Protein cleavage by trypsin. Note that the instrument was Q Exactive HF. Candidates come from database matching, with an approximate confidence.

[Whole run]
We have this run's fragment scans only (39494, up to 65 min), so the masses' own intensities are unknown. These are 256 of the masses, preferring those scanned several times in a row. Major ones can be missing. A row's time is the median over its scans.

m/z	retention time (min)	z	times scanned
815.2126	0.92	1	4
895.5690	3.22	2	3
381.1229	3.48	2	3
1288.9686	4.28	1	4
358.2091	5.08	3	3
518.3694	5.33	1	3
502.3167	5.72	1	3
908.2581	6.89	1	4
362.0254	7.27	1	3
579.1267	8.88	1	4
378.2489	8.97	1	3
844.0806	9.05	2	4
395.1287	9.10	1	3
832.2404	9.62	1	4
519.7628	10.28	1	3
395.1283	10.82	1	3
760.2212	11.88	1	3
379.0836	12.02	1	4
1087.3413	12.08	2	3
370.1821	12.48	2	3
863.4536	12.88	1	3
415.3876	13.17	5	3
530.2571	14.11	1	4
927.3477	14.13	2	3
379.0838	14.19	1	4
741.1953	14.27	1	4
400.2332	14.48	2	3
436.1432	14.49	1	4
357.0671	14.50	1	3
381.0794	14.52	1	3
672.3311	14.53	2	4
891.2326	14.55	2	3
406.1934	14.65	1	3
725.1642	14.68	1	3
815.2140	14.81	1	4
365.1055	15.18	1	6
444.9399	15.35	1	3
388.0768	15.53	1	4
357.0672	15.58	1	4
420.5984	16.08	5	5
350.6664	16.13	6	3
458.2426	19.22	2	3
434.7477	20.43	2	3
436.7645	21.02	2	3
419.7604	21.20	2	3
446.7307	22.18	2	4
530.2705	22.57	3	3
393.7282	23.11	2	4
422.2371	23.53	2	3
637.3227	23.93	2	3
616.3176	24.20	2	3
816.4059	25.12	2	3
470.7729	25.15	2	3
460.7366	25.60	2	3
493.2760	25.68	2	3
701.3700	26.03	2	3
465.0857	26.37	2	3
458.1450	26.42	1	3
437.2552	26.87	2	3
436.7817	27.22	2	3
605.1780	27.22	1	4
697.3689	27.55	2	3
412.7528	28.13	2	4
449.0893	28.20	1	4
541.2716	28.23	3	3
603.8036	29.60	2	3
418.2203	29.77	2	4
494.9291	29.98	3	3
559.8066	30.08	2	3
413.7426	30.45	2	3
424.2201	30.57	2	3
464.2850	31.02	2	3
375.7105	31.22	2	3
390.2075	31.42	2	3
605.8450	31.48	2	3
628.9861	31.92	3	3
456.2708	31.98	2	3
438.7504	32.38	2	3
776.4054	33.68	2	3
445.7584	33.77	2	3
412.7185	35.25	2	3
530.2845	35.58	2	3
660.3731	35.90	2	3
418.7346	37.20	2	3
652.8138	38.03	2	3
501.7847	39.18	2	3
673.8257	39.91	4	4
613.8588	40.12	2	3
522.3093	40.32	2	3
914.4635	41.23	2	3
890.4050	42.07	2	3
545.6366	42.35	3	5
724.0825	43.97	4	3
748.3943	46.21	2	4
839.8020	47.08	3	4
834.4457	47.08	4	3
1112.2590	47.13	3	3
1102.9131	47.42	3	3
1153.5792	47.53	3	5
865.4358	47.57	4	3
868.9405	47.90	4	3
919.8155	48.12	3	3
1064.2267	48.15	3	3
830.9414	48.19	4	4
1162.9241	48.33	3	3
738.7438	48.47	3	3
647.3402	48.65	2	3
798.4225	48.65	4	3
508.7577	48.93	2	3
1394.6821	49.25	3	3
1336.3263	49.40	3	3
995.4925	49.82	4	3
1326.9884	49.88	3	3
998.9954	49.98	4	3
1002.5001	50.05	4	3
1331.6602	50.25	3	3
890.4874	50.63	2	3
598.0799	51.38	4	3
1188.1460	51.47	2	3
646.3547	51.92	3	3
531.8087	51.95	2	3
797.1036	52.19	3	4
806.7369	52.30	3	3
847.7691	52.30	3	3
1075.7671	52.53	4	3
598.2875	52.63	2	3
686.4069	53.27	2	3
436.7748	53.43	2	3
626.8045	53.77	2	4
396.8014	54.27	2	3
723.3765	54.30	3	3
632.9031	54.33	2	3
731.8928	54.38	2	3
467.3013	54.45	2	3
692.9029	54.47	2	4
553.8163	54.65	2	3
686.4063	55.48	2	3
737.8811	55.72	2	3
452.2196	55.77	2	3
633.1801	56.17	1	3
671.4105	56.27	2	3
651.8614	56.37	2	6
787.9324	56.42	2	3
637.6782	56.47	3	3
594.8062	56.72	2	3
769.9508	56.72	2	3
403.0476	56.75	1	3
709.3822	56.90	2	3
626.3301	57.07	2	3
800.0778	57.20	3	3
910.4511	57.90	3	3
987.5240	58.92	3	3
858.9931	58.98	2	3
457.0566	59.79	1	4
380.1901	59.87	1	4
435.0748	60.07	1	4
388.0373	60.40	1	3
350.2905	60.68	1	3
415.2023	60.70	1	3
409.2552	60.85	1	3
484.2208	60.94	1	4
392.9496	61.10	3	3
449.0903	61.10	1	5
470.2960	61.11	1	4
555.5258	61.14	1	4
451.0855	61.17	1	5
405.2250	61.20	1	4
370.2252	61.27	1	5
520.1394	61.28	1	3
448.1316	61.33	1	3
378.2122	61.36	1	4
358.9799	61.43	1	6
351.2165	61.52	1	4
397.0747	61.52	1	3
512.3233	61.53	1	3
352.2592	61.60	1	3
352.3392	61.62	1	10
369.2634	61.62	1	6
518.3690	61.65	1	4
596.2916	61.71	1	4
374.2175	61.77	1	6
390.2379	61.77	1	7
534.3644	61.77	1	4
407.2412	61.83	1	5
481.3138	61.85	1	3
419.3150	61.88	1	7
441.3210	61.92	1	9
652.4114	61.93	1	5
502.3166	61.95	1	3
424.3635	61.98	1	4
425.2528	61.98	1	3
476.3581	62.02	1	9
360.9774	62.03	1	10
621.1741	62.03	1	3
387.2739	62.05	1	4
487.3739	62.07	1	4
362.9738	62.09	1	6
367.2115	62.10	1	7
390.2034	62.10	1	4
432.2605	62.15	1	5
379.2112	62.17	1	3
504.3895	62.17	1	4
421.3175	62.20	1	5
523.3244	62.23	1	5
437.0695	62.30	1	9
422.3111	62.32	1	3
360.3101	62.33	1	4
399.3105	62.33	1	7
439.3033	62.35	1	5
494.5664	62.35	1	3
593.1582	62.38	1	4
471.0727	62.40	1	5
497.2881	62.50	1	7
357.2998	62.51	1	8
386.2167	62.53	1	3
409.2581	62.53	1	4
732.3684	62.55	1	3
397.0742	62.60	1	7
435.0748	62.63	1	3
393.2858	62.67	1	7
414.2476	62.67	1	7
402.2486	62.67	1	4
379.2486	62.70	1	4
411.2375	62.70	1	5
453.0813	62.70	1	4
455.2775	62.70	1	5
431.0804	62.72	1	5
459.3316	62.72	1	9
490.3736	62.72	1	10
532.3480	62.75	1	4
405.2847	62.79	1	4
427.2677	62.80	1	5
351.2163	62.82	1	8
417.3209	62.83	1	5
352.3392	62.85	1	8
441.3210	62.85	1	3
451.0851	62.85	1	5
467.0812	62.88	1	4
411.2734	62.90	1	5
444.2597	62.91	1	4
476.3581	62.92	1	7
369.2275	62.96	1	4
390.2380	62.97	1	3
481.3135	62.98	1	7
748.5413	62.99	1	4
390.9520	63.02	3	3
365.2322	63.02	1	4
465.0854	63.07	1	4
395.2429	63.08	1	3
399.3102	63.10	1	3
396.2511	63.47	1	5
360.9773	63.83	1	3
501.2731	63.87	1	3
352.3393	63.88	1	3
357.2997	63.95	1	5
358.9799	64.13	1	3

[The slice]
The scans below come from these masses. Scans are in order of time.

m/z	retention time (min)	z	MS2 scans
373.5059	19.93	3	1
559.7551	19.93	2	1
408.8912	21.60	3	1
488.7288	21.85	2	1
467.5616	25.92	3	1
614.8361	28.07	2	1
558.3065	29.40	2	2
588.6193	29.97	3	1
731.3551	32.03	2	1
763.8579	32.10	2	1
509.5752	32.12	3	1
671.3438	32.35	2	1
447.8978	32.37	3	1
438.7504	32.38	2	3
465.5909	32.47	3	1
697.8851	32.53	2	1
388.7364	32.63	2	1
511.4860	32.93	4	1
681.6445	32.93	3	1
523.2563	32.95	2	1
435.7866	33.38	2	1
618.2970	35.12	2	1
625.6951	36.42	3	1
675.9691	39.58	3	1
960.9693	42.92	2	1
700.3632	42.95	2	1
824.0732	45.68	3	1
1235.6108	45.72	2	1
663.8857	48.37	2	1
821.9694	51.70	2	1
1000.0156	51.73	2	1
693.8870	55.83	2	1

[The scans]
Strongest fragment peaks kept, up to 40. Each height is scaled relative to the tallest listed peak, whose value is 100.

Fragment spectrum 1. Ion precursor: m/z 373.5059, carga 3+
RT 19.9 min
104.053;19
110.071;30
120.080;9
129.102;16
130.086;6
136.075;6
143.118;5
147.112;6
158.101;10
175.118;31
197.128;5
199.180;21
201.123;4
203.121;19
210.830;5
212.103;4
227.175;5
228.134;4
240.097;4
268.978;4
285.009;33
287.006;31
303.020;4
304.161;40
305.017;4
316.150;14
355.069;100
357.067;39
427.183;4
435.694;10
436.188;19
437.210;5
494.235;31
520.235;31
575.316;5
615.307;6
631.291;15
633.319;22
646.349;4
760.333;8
Suggested sequence: MVQEHGFDR (99%)
Explained peaks: 175.12 [y1 +R] | 437.21 [y3 +FD] | 494.24 [y4 +G] | 631.29 [y5 +H] | 316.15 [y5^2] | 760.33 [y6 +E] | 435.69 [y7-18^2] | 436.19 [y7-17^2] | 203.12 [a2] | 104.05 [imm. M] | 110.07 [imm. H] | 120.08 [imm. F]

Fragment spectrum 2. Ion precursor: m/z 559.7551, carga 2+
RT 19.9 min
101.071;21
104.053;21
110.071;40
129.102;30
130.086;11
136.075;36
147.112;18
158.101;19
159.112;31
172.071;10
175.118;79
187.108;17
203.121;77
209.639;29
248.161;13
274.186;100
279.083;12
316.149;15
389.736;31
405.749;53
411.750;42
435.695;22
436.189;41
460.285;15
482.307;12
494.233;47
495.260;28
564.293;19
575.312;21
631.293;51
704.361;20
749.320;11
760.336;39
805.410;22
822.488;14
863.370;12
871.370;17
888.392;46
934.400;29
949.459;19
The same neutral mass as scan 1, in a different charge state and at about the same time. Shared peaks include scan 1's y1, y4, y5, y5^2 and y6.
Suggested sequence: MVQEHGFDR (99%)
Explained peaks: 175.12 [y1 +R] | 494.23 [y4 +GFD] | 631.29 [y5 +H] | 316.15 [y5^2] | 760.34 [y6 +E] | 888.39 [y7 +Q] | 871.37 [y7-17] | 435.70 [y7-18^2] | 436.19 [y7-17^2] | 203.12 [a2] | 101.07 [imm. Q] | 104.05 [imm. M] | 110.07 [imm. H]

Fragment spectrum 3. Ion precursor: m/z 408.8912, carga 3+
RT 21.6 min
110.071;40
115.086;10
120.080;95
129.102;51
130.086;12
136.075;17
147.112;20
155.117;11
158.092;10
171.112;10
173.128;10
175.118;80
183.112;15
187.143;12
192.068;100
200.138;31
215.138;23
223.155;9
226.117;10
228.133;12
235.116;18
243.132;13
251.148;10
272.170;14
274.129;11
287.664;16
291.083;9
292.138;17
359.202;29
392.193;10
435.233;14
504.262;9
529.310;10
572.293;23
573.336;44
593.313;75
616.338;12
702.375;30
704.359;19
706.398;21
Suggested sequence: NLGPHLPHPSR (99%)
Explained peaks: 175.12 [y1 +R] | 359.20 [y3 +PS] | 593.31 [y5 +PH] | 706.40 [y6 +L] | 228.13 [b2 +NL] | 158.09 [y1-17] | 200.14 [a2] | 292.14 [int GPH] | 110.07 [imm. H]

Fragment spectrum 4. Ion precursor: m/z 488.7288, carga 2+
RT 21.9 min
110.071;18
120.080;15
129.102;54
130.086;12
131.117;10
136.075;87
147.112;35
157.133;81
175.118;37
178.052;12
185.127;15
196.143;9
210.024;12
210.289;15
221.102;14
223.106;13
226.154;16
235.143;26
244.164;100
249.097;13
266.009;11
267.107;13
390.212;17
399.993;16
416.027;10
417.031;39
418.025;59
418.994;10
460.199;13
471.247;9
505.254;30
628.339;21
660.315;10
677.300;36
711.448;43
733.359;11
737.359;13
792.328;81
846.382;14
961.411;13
Suggested sequence: ALDGDMQAR (99%)
Explained peaks: 175.12 [y1 +R] | 505.25 [y4 +MQA] | 677.30 [y6 +GD] | 792.33 [y7 +D] | 185.13 [b2 +AL] | 157.13 [a2]

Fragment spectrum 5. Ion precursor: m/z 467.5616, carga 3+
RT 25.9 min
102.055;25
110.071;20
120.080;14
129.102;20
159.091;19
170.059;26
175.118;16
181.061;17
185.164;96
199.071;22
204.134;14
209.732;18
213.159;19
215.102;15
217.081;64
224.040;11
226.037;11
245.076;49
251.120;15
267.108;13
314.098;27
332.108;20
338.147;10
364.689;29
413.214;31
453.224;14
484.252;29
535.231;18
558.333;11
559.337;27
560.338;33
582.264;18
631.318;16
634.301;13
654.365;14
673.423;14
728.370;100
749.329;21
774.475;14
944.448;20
Suggested sequence: LVDESEPFAHEK (99%)
Explained peaks: 413.21 [y3 +HEK] | 484.25 [y4 +A] | 631.32 [y5 +F] | 728.37 [y6 +P] | 364.69 [y6^2] | 944.45 [y8 +SE] | 213.16 [b2 +LV] | 129.10 [y1-18] | 185.16 [a2] | 314.10 [int DES-18] | 332.11 [int DES] | 338.15 [int AHE] | 453.22 [int PFAH] | 582.26 [int PFAHE] | 102.06 [imm. E] | 110.07 [imm. H] | 120.08 [imm. F]

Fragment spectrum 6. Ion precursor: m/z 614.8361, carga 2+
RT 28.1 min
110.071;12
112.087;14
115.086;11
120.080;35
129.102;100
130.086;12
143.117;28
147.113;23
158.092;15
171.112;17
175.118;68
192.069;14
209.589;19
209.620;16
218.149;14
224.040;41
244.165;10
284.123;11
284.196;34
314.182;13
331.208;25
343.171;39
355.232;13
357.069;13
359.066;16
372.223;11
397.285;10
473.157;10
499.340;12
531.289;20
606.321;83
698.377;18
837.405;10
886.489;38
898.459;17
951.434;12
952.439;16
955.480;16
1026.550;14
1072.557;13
Suggested sequence: RADILEAEGVR (99%)
Explained peaks: 175.12 [y1 +R] | 331.21 [y3 +GV] | 531.29 [y5 +AE] | 886.49 [y8 +ILE] | 1072.56 [y10 +AD] | 343.17 [b3 +RAD] | 698.38 [b6 +ILE] | 898.46 [b8 +AE] | 955.48 [b9 +G] | 158.09 [y1-17] | 314.18 [y3-17] | 606.32 [precursor-17^2] | 112.09 [imm. R-17]

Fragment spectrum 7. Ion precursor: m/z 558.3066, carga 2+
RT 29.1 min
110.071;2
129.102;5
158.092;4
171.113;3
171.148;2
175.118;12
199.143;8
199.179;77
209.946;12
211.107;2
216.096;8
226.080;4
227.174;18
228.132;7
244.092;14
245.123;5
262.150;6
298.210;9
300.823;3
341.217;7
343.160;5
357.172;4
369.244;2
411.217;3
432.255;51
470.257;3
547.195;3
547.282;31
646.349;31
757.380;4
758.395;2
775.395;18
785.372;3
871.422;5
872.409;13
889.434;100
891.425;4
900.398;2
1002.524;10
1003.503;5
Suggested sequence: IINEVDGISR (99%)
Explained peaks: 175.12 [y1 +R] | 262.15 [y2 +S] | 432.26 [y4 +GI] | 547.28 [y5 +D] | 646.35 [y6 +V] | 775.40 [y7 +E] | 889.43 [y8 +N] | 1002.52 [y9 +I] | 227.17 [b2 +II] | 341.22 [b3 +N] | 470.26 [b4 +E] | 158.09 [y1-17] | 245.12 [y2-17] | 757.38 [y7-18] | 871.42 [y8-18] | 872.41 [y8-17] | 199.18 [a2] | 171.11 [int GI] | 216.10 [int NE-28] | 226.08 [int NE-18] | 228.13 [int IN] | 244.09 [int NE] | 343.16 [int NEV]

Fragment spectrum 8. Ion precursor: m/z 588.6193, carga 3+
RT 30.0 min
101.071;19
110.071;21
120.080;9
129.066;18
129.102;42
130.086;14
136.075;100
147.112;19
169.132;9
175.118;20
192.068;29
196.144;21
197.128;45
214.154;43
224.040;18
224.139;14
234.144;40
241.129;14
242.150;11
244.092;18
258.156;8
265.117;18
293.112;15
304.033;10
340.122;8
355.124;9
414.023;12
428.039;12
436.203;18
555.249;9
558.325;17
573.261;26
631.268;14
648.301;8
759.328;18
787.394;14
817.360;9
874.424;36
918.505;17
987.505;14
Suggested sequence: QIYEDQLSTLHSDSK (99%)
Explained peaks: 147.11 [y1 +K] | 234.14 [y2 +S] | 436.20 [y4 +SD] | 573.26 [y5 +H] | 787.39 [y7 +TL] | 874.42 [y8 +S] | 987.51 [y9 +L] | 242.15 [b2 +QI] | 129.10 [y1-18] | 130.09 [y1-17] | 555.25 [y5-18] | 224.14 [b2-18] | 631.27 [b5-18] | 759.33 [b6-18] | 101.07 [a1] | 214.15 [a2] | 244.09 [int DQ] | 265.12 [int YE-28] | 293.11 [int YE] | 340.12 [int HSD] | 110.07 [imm. H] | 136.08 [imm. Y]

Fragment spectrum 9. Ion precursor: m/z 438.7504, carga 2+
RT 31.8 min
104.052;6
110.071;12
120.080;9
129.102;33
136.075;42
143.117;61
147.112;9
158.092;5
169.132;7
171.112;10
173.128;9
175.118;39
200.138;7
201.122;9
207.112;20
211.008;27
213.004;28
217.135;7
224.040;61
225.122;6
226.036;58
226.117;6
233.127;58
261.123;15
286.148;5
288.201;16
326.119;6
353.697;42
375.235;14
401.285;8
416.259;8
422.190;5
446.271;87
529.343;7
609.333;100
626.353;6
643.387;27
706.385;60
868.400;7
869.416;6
Suggested sequence: GIPYASIR (50%); alternatively GIPYASLR (50%)
The sequence fits with Ile and with Leu.
Explained peaks, taking the likeliest candidate: 175.12 [y1 +R] | 288.20 [y2 +I] | 375.24 [y3 +S] | 446.27 [y4 +A] | 609.33 [y5 +Y] | 706.39 [y6 +P] | 353.70 [y6^2] | 171.11 [b2 +GI] | 158.09 [y1-17] | 143.12 [a2] | 173.13 [int SI-28] | 201.12 [int SI] | 233.13 [int PY-28] | 261.12 [int PY] | 136.08 [imm. Y]

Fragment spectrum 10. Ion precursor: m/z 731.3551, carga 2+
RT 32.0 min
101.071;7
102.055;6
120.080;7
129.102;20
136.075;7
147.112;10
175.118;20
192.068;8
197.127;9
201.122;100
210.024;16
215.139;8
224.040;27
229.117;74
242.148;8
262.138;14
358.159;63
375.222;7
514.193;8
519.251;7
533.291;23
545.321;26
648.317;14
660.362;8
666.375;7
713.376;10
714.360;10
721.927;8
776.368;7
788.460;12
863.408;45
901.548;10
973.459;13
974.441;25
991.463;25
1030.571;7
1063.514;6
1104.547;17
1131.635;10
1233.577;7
Suggested sequence: DLEIQSQDGTLDK (99%)
Explained peaks: 147.11 [y1 +K] | 262.14 [y2 +D] | 375.22 [y3 +L] | 533.29 [y5 +GT] | 648.32 [y6 +D] | 776.37 [y7 +Q] | 863.41 [y8 +S] | 991.46 [y9 +Q] | 1104.55 [y10 +I] | 229.12 [b2 +DL] | 358.16 [b3 +E] | 129.10 [y1-18] | 973.46 [y9-18] | 974.44 [y9-17] | 201.12 [a2] | 197.13 [int TL-18] | 215.14 [int TL] | 242.15 [int IQ] | 101.07 [imm. Q] | 102.06 [imm. E]
Another precursor seems to contribute: KSLTEIKDVLASR, 2+, precursor 730.43. Ions: 175.12 [y1] | 660.36 [y6] | 788.46 [y7] | 901.55 [y8] | 1131.64 [y10]

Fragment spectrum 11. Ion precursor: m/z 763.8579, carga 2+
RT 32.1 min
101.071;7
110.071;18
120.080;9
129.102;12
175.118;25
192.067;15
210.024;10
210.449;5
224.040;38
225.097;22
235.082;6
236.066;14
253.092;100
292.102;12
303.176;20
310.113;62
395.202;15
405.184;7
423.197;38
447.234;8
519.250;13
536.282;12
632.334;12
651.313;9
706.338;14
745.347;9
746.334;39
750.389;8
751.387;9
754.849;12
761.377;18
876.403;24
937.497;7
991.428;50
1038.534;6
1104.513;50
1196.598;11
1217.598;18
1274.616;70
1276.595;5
Suggested sequence: DHGLIDDEISEQR (99%)
Explained peaks: 175.12 [y1 +R] | 303.18 [y2 +Q] | 519.25 [y4 +SE] | 632.33 [y5 +I] | 761.38 [y6 +E] | 876.40 [y7 +D] | 991.43 [y8 +D] | 1104.51 [y9 +I] | 1217.60 [y10 +L] | 1274.62 [y11 +G] | 706.34 [y12^2 +H] | 253.09 [b2 +DH] | 310.11 [b3 +G] | 423.20 [b4 +L] | 536.28 [b5 +I] | 651.31 [b6 +D] | 235.08 [b2-18] | 292.10 [b3-18] | 405.18 [b4-18] | 225.10 [a2] | 395.20 [a4] | 754.85 [precursor-18^2] | 101.07 [imm. Q] | 110.07 [imm. H]

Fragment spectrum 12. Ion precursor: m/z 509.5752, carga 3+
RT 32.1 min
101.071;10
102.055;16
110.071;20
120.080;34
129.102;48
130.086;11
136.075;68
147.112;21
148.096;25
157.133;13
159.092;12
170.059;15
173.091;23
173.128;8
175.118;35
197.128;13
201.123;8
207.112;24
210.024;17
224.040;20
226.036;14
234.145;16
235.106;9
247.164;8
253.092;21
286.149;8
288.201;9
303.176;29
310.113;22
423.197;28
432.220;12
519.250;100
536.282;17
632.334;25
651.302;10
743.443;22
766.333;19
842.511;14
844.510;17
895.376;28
Same neutral mass as scan 11, at another charge and at about the same time. The peaks in common include that scan's b3, b4, b5, b6, y1, y2, y4 and y5.
Suggested sequence: DHGLIDDEISEQR (99%)
Explained peaks: 175.12 [y1 +R] | 303.18 [y2 +Q] | 432.22 [y3 +E] | 519.25 [y4 +S] | 632.33 [y5 +I] | 253.09 [b2 +DH] | 310.11 [b3 +G] | 423.20 [b4 +L] | 536.28 [b5 +I] | 651.30 [b6 +D] | 766.33 [b7 +D] | 895.38 [b8 +E] | 286.15 [y2-17] | 173.13 [int IS-28] | 201.12 [int IS] | 101.07 [imm. Q] | 102.06 [imm. E] | 110.07 [imm. H]

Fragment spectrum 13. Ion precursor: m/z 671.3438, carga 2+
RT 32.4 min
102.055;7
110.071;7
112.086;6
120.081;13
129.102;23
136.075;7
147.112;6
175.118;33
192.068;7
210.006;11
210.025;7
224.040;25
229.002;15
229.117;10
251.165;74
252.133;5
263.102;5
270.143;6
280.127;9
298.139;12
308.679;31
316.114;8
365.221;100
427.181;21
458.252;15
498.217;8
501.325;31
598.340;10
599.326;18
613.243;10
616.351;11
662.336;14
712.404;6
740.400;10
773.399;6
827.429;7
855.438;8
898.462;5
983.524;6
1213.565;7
Suggested sequence: KDDKDFLAFSR (90%)
Explained peaks: 175.12 [y1 +R] | 740.40 [y6] | 855.44 [y7 +D] | 983.52 [y8 +K] | 1213.57 [y10 +DD] | 662.34 [precursor-18^2] | 112.09 [imm. R-17] | 120.08 [imm. F]

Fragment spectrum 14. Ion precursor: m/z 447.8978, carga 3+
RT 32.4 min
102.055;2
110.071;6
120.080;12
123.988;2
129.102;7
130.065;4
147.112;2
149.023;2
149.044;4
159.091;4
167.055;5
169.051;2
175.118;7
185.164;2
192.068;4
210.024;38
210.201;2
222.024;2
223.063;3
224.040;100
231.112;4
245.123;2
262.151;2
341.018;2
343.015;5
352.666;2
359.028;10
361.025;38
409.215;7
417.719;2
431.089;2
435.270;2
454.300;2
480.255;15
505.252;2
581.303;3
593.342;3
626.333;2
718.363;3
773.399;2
Suggested sequence: KDDKDFLAFSR (99%)
Explained peaks: 175.12 [y1 +R] | 262.15 [y2 +S] | 409.22 [y3 +F] | 480.26 [y4 +A] | 593.34 [y5 +L] | 245.12 [y2-17] | 120.08 [imm. F]

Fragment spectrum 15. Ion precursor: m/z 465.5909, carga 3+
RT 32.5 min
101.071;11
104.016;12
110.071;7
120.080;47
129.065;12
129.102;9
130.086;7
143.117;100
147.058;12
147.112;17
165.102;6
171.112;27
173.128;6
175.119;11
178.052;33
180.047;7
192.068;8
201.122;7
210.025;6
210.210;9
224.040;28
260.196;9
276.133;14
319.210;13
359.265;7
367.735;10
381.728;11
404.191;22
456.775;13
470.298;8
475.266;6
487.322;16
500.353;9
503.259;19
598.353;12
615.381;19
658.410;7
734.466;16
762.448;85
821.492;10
Suggested sequence: AGAC[+71.0371]SLSPHIVLR (90%)
Explained peaks: 175.12 [y1 +R] | 500.35 [y4 +IVL] | 319.21 [y5^2 +H] | 734.47 [y6 +P] | 367.74 [y6^2] | 821.49 [y7 +S] | 129.07 [b2 +AG] | 101.07 [a2] | 110.07 [imm. H]

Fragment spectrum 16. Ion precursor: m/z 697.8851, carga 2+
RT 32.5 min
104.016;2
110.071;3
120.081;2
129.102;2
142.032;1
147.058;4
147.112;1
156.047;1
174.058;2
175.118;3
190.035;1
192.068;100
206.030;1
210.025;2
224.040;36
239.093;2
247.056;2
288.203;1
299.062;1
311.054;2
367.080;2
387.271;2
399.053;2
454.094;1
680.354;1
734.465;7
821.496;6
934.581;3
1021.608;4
Same neutral mass as scan 15, at another charge and at about the same time. The peaks in common include that scan's y1, y6 and y7.
Suggested sequence: AGAC[+71.0371]SLSPHIVLR (90%)
Explained peaks: 175.12 [y1 +R] | 288.20 [y2 +L] | 387.27 [y3 +V] | 734.47 [y6 +PHI] | 821.50 [y7 +S] | 934.58 [y8 +L] | 1021.61 [y9 +S] | 110.07 [imm. H]

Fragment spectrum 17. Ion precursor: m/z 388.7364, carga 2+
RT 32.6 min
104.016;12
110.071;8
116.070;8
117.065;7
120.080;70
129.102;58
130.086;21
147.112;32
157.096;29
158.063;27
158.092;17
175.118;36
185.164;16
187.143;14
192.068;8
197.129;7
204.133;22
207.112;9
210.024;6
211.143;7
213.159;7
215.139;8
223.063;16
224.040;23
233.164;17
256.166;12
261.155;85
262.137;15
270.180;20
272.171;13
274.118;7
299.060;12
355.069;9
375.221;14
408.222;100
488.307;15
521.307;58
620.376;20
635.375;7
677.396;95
Suggested sequence: VGVIFGGK (99%)
Explained peaks: 147.11 [y1 +K] | 204.13 [y2 +G] | 261.16 [y3 +G] | 408.22 [y4 +F] | 521.31 [y5 +I] | 620.38 [y6 +V] | 677.40 [y7 +G] | 157.10 [b2 +VG] | 256.17 [b3 +V] | 130.09 [y1-17] | 129.10 [a2] | 185.16 [int VI-28] | 213.16 [int VI] | 270.18 [int GVI] | 120.08 [imm. F]

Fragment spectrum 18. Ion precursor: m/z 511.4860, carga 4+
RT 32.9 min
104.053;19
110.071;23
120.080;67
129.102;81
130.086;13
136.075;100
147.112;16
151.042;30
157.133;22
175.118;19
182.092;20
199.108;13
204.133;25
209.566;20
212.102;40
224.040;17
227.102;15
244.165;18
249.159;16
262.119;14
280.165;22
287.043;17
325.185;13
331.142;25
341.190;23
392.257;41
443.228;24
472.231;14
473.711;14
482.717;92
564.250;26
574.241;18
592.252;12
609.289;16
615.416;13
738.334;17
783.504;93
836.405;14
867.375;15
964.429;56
Suggested sequence: QAMFNPNLYPEEHMHGK (99%)
Explained peaks: 147.11 [y1 +K] | 204.13 [y2 +G] | 341.19 [y3 +H] | 472.23 [y4 +M] | 609.29 [y5 +H] | 738.33 [y6 +E] | 867.38 [y7 +E] | 964.43 [y8 +P] | 482.72 [y8^2] | 564.25 [y9^2 +Y] | 331.14 [b3 +QAM] | 592.25 [b5 +FN] | 129.10 [y1-18] | 130.09 [y1-17] | 473.71 [y8-18^2] | 182.09 [b2-18] | 574.24 [b5-18] | 199.11 [int PE-28] | 212.10 [int NP] | 227.10 [int PE] | 262.12 [int FN] | 325.19 [int PNL] | 104.05 [imm. M] | 110.07 [imm. H] | 120.08 [imm. F] | 136.08 [imm. Y]

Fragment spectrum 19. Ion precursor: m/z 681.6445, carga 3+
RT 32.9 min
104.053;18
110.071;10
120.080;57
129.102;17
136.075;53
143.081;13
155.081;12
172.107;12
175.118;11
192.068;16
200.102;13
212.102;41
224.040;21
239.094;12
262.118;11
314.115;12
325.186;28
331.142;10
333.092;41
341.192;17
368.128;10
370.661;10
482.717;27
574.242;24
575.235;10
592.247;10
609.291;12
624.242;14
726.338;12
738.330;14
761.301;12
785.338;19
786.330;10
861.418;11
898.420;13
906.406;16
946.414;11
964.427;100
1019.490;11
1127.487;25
The same neutral mass as scan 18, in a different charge state and at about the same time. The peaks in common include scan 18's b3, b5, y3, y5, y6, y8 and y8^2.
Suggested sequence: QAMFNPNLYPEEHMHGK (99%)
Explained peaks: 341.19 [y3 +HGK] | 609.29 [y5 +HM] | 738.33 [y6 +E] | 964.43 [y8 +PE] | 482.72 [y8^2] | 1127.49 [y9 +Y] | 726.34 [y12^2 +PNL] | 200.10 [b2 +QA] | 331.14 [b3 +M] | 592.25 [b5 +FN] | 129.10 [y1-18] | 946.41 [y8-18] | 314.12 [b3-17] | 574.24 [b5-18] | 785.34 [b7-18] | 898.42 [b8-18] | 172.11 [a2] | 212.10 [int NP] | 262.12 [int FN] | 325.19 [int PNL] | 624.24 [int PEEHM] | 761.30 [int PEEHMH] | 104.05 [imm. M] | 110.07 [imm. H] | 120.08 [imm. F] | 136.08 [imm. Y]

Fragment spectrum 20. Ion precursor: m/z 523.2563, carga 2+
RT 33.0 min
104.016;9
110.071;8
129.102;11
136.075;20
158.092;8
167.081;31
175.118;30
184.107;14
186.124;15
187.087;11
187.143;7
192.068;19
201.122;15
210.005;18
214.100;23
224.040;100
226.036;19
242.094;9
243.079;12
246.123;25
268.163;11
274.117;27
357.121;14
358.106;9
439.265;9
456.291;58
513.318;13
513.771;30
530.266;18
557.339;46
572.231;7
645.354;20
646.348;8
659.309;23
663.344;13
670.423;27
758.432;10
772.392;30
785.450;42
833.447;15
Suggested sequence: SWLEGGPGSR (90%)
Explained peaks: 175.12 [y1 +R] | 530.27 [y6] | 659.31 [y7 +E] | 772.39 [y8 +L] | 274.12 [b2 +SW] | 158.09 [y1-17] | 246.12 [a2]

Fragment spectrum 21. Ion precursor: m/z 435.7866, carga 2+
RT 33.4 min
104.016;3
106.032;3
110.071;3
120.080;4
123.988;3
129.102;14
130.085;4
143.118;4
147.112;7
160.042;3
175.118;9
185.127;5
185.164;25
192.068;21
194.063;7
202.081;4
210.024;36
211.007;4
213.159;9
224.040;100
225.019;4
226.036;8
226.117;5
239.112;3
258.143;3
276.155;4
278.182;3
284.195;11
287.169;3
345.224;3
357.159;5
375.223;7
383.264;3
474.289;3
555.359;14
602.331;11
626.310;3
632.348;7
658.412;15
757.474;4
Suggested sequence: LVALVVEK (99%)
Explained peaks: 147.11 [y1 +K] | 276.16 [y2 +E] | 375.22 [y3 +V] | 474.29 [y4 +V] | 658.41 [y6 +AL] | 757.47 [y7 +V] | 213.16 [b2 +LV] | 284.20 [b3 +A] | 129.10 [y1-18] | 130.09 [y1-17] | 258.14 [y2-18] | 185.16 [a2] | 383.26 [int VALV]

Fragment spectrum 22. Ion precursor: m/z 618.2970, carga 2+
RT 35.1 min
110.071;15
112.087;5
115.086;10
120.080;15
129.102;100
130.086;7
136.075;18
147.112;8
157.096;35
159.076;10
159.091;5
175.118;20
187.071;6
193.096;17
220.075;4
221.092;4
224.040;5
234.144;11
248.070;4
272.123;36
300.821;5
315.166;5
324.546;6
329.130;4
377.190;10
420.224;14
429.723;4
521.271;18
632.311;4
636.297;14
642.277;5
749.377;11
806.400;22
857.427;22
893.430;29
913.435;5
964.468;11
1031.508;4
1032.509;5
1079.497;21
Suggested sequence: GVDASGLDTWSK (99%)
Explained peaks: 147.11 [y1 +K] | 234.14 [y2 +S] | 420.22 [y3 +W] | 521.27 [y4 +T] | 636.30 [y5 +D] | 749.38 [y6 +L] | 806.40 [y7 +G] | 893.43 [y8 +S] | 964.47 [y9 +A] | 1079.50 [y10 +D] | 157.10 [b2 +GV] | 272.12 [b3 +D] | 130.09 [y1-17] | 129.10 [a2] | 159.08 [int AS] | 187.07 [int DA] | 159.09 [imm. W]

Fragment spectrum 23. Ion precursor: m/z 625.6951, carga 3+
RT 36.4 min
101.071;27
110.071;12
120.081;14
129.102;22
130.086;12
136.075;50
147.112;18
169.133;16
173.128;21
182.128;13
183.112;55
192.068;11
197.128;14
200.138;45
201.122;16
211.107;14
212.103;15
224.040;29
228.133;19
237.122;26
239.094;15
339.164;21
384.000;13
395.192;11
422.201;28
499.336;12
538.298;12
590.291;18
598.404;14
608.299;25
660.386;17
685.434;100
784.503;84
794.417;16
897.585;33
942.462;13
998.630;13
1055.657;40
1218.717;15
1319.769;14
Suggested sequence: QVQTVTYGTLVSVRPVK (99%)
Explained peaks: 147.11 [y1 +K] | 499.34 [y4 +RPV] | 598.40 [y5 +V] | 685.43 [y6 +S] | 784.50 [y7 +V] | 897.59 [y8 +L] | 998.63 [y9 +T] | 1055.66 [y10 +G] | 1218.72 [y11 +Y] | 1319.77 [y12 +T] | 660.39 [y12^2] | 228.13 [b2 +QV] | 129.10 [y1-18] | 130.09 [y1-17] | 211.11 [b2-17] | 339.16 [b3-17] | 538.30 [b5-18] | 101.07 [a1] | 200.14 [a2] | 169.13 [int PV-28] | 173.13 [int TV-28] | 183.11 [int TV-18] | 197.13 [int PV] | 201.12 [int TV] | 136.08 [imm. Y]

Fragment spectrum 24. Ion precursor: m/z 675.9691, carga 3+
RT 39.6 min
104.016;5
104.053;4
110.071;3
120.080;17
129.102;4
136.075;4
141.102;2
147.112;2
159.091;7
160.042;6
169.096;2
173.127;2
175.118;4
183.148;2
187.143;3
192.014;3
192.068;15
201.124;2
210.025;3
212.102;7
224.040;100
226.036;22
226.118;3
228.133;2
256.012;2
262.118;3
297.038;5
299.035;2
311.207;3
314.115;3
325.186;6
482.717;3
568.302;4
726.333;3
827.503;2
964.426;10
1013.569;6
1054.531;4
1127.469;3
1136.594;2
Compared with scan 19, this peptide measures about 17.03 Da lighter. Shared peaks include that scan's y8, y8^2 and y12^2. Shifted by that mass: that scan's b3 to 314.12.
Suggested sequence: (-17.03)-QAMFNPNLYPEEHMHGK (90%)
Explained peaks: 147.11 [y1 +K] | 964.43 [y8] | 482.72 [y8^2] | 726.33 [y12^2] | 314.12 [b3 +(-17.03)-QAM] | 129.10 [y1-18] | 104.05 [imm. M] | 110.07 [imm. H] | 120.08 [imm. F] | 136.08 [imm. Y]

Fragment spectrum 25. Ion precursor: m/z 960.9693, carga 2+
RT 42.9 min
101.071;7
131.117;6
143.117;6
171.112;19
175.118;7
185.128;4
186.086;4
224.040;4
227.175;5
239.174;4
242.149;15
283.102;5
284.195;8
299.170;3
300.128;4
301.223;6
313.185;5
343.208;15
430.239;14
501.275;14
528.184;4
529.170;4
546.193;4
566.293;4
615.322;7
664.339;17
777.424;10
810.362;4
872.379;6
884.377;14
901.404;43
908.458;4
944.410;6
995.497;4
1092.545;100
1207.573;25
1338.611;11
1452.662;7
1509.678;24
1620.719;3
Suggested sequence: VALQGNMDPSMLYASPAR (99%)
Explained peaks: 175.12 [y1 +R] | 343.21 [y3 +PA] | 430.24 [y4 +S] | 501.28 [y5 +A] | 664.34 [y6 +Y] | 777.42 [y7 +L] | 908.46 [y8 +M] | 995.50 [y9 +S] | 1092.55 [y10 +P] | 1207.57 [y11 +D] | 1338.61 [y12 +M] | 1452.66 [y13 +N] | 1509.68 [y14 +G] | 171.11 [b2 +VA] | 284.20 [b3 +L] | 1620.72 [y15-17] | 810.36 [y15-18^2] | 566.29 [b6-17] | 143.12 [a2] | 185.13 [int AL] | 186.09 [int QG] | 242.15 [int LQ] | 299.17 [int LQG] | 300.13 [int QGN] | 313.19 [int ALQ] | 101.07 [imm. Q]

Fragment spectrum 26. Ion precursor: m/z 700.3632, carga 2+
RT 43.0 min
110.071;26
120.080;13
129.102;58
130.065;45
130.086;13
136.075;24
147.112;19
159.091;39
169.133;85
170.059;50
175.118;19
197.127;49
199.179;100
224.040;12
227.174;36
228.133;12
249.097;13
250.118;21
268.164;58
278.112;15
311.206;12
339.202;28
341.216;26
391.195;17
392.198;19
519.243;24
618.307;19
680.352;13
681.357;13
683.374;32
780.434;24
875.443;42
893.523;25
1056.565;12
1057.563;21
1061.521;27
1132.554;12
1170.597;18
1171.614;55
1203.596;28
Suggested sequence: PVAAWGSIVGDAEK (99%)
Explained peaks: 147.11 [y1 +K] | 519.24 [y5] | 618.31 [y6 +V] | 875.44 [y9 +GSI] | 1061.52 [y10 +W] | 1132.55 [y11 +A] | 1203.60 [y12 +A] | 197.13 [b2 +PV] | 268.16 [b3 +A] | 339.20 [b4 +A] | 129.10 [y1-18] | 130.09 [y1-17] | 169.13 [a2] | 311.21 [a4] | 159.09 [imm. W]

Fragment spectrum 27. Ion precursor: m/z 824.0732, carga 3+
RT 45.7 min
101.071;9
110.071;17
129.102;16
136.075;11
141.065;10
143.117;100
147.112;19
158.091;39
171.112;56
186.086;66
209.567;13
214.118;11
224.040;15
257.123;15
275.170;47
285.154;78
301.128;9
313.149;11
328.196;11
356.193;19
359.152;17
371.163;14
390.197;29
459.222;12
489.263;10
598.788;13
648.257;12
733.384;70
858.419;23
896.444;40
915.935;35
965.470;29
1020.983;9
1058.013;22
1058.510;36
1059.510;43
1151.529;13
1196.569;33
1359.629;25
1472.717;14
Suggested sequence: AVNAGQVDSGVIYHYYPFVDGAK (99%)
Explained peaks: 147.11 [y1 +K] | 275.17 [y3 +GA] | 390.20 [y4 +D] | 489.26 [y5 +V] | 733.38 [y7 +PF] | 896.44 [y8 +Y] | 1059.51 [y9 +Y] | 1196.57 [y10 +H] | 598.79 [y10^2] | 1359.63 [y11 +Y] | 1472.72 [y12 +I] | 858.42 [y15^2 +SGV] | 915.94 [y16^2 +D] | 965.47 [y17^2 +V] | 1058.01 [y19^2 +GQ] | 171.11 [b2 +AV] | 285.15 [b3 +N] | 356.19 [b4 +A] | 129.10 [y1-18] | 1020.98 [y18-17^2] | 143.12 [a2] | 328.20 [a4] | 158.09 [int NA-28] | 186.09 [int NA] | 214.12 [int VN] | 257.12 [int AGQ] | 301.13 [int YH] | 359.15 [int VDSG] | 371.16 [int NAGQ] | 459.22 [int PFVD] | 101.07 [imm. Q] | 110.07 [imm. H] | 136.08 [imm. Y] | 1058.51 [y19^2 M+1]

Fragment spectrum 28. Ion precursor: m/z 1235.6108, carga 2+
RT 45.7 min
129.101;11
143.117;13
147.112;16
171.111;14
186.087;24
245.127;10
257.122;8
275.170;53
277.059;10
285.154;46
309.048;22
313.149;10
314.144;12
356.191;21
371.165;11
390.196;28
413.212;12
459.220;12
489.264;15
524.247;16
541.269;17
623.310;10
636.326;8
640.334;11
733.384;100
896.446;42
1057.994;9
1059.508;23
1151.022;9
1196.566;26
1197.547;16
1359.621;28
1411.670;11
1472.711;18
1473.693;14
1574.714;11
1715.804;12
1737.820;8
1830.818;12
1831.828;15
Same neutral mass as scan 27, in a different charge state and at about the same time. Shared peaks include scan 27's y4, y5, y7, y8, y9, y10, y11 and y12.
Suggested sequence: AVNAGQVDSGVIYHYYPFVDGAK (99%)
Explained peaks: 147.11 [y1 +K] | 275.17 [y3 +GA] | 390.20 [y4 +D] | 489.26 [y5 +V] | 636.33 [y6 +F] | 733.38 [y7 +P] | 896.45 [y8 +Y] | 1059.51 [y9 +Y] | 1196.57 [y10 +H] | 1359.62 [y11 +Y] | 1472.71 [y12 +I] | 171.11 [b2 +AV] | 285.15 [b3 +N] | 356.19 [b4 +A] | 413.21 [b5 +G] | 541.27 [b6 +Q] | 640.33 [b7 +V] | 1737.82 [b16] | 129.10 [y1-18] | 524.25 [b6-17] | 623.31 [b7-17] | 143.12 [a2] | 186.09 [int NA] | 245.13 [int PF] | 257.12 [int AGQ] | 371.17 [int NAGQ] | 459.22 [int PFVD]

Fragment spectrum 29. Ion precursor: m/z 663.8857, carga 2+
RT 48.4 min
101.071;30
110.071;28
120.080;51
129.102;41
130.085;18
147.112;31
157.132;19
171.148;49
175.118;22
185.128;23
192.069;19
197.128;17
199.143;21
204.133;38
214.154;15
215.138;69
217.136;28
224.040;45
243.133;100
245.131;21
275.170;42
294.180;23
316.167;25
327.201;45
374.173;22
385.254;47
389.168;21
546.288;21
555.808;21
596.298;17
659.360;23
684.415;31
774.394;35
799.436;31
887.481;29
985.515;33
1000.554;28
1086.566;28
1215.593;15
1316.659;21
Suggested sequence: VVQLLDLGDVAGK (99%)
Explained peaks: 147.11 [y1 +K] | 204.13 [y2 +G] | 275.17 [y3 +A] | 546.29 [y6 +GDV] | 774.39 [y8 +DL] | 887.48 [y9 +L] | 1000.55 [y10 +L] | 199.14 [b2 +VV] | 327.20 [b3 +Q] | 129.10 [y1-18] | 130.09 [y1-17] | 555.81 [y11-18^2] | 171.15 [a2] | 101.07 [imm. Q]

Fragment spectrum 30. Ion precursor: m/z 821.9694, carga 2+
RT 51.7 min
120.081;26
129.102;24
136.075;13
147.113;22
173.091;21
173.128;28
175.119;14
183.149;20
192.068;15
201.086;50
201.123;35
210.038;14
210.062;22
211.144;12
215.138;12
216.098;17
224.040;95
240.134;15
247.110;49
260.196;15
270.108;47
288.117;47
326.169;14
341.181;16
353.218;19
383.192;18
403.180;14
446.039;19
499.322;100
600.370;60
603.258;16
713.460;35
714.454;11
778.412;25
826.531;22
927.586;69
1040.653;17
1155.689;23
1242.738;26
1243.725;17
Suggested sequence: AESLSDITLITPAALK (99%)
Explained peaks: 147.11 [y1 +K] | 260.20 [y2 +L] | 499.32 [y5 +PAA] | 600.37 [y6 +T] | 713.46 [y7 +I] | 826.53 [y8 +L] | 927.59 [y9 +T] | 1040.65 [y10 +I] | 1155.69 [y11 +D] | 1242.74 [y12 +S] | 201.09 [b2 +AE] | 288.12 [b3 +S] | 603.26 [b6 +LSD] | 129.10 [y1-18] | 270.11 [b3-18] | 383.19 [b4-18] | 173.09 [a2] | 173.13 [int SL-28] | 201.12 [int SL] | 215.14 [int IT] | 240.13 [int PAA] | 341.18 [int TPAA] | 353.22 [int PAAL] | 403.18 [int SLSD]

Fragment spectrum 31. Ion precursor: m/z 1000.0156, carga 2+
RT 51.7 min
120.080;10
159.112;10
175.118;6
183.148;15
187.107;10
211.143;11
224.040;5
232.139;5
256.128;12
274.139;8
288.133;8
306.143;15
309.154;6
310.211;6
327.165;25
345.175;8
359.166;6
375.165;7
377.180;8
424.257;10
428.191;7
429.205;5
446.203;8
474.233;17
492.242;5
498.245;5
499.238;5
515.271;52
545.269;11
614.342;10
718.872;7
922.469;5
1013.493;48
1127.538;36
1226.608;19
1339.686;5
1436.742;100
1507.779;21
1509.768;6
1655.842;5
Suggested sequence: SVSAFAPIVNPC[+71.0371]QVPWGR (90%)
Explained peaks: 175.12 [y1 +R] | 232.14 [y2 +G] | 515.27 [y4 +PW] | 614.34 [y5 +V] | 1013.49 [y8 +PC[+71.0371]Q] | 1127.54 [y9 +N] | 1226.61 [y10 +V] | 1339.69 [y11 +I] | 1436.74 [y12 +P] | 718.87 [y12^2] | 1507.78 [y13 +A] | 187.11 [b2 +SV] | 274.14 [b3 +S] | 345.18 [b4 +A] | 492.24 [b5 +F] | 498.25 [y4-17] | 256.13 [b3-18] | 327.17 [b4-18] | 474.23 [b5-18] | 545.27 [b6-18] | 159.11 [a2] | 183.15 [int PI-28] | 211.14 [int PI] | 288.13 [int SAF-18] | 306.14 [int SAF] | 310.21 [int PIV] | 377.18 [int SAFA] | 424.26 [int PIVN] | 120.08 [imm. F]

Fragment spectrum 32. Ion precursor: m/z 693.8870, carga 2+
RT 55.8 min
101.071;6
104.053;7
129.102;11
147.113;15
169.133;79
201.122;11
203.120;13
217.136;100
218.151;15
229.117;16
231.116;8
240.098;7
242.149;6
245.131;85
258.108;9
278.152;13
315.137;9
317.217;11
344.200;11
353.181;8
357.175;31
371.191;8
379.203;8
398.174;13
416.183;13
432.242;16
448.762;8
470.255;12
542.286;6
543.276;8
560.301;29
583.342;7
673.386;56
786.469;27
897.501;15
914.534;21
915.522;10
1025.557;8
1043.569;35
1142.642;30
Suggested sequence: LMVEQILQDVAK (99%)
Explained peaks: 147.11 [y1 +K] | 218.15 [y2 +A] | 317.22 [y3 +V] | 432.24 [y4 +D] | 560.30 [y5 +Q] | 673.39 [y6 +L] | 786.47 [y7 +I] | 914.53 [y8 +Q] | 1043.57 [y9 +E] | 1142.64 [y10 +V] | 245.13 [b2 +LM] | 344.20 [b3 +V] | 129.10 [y1-18] | 201.12 [y2-17] | 542.29 [y5-18] | 543.28 [y5-17] | 897.50 [y8-17] | 448.76 [y8-18^2] | 1025.56 [y9-18] | 217.14 [a2] | 203.12 [int MV-28] | 229.12 [int VE] | 231.12 [int MV] | 240.10 [int EQ-18] | 242.15 [int QI] | 258.11 [int EQ] | 353.18 [int EQI-18] | 357.18 [int VEQ] | 371.19 [int EQI] | 101.07 [imm. Q] | 104.05 [imm. M]

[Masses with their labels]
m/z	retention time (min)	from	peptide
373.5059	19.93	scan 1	MVQEHGFDR
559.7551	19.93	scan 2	MVQEHGFDR
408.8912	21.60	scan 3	NLGPHLPHPSR
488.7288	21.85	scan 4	ALDGDMQAR
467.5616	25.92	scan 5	LVDESEPFAHEK
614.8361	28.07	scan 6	RADILEAEGVR
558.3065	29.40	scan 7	IINEVDGISR
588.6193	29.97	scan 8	QIYEDQLSTLHSDSK
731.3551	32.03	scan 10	DLEIQSQDGTLDK
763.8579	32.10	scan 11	DHGLIDDEISEQR
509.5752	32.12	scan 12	DHGLIDDEISEQR
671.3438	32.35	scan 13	KDDKDFLAFSR
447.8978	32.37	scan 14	KDDKDFLAFSR
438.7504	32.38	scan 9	GIPYASIR (I or L uncertain)
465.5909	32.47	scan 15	AGAC[+71.0371]SLSPHIVLR
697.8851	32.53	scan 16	AGAC[+71.0371]SLSPHIVLR
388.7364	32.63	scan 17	VGVIFGGK
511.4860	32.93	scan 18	QAMFNPNLYPEEHMHGK
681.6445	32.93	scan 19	QAMFNPNLYPEEHMHGK
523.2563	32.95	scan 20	SWLEGGPGSR
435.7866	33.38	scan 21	LVALVVEK
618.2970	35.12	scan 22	GVDASGLDTWSK
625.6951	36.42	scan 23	QVQTVTYGTLVSVRPVK
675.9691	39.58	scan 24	(-17.03)-QAMFNPNLYPEEHMHGK
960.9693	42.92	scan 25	VALQGNMDPSMLYASPAR
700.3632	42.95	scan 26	PVAAWGSIVGDAEK
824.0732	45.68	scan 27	AVNAGQVDSGVIYHYYPFVDGAK
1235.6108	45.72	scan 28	AVNAGQVDSGVIYHYYPFVDGAK
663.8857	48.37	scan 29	VVQLLDLGDVAGK
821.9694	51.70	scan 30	AESLSDITLITPAALK
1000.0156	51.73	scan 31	SVSAFAPIVNPC[+71.0371]QVPWGR
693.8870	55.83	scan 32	LMVEQILQDVAK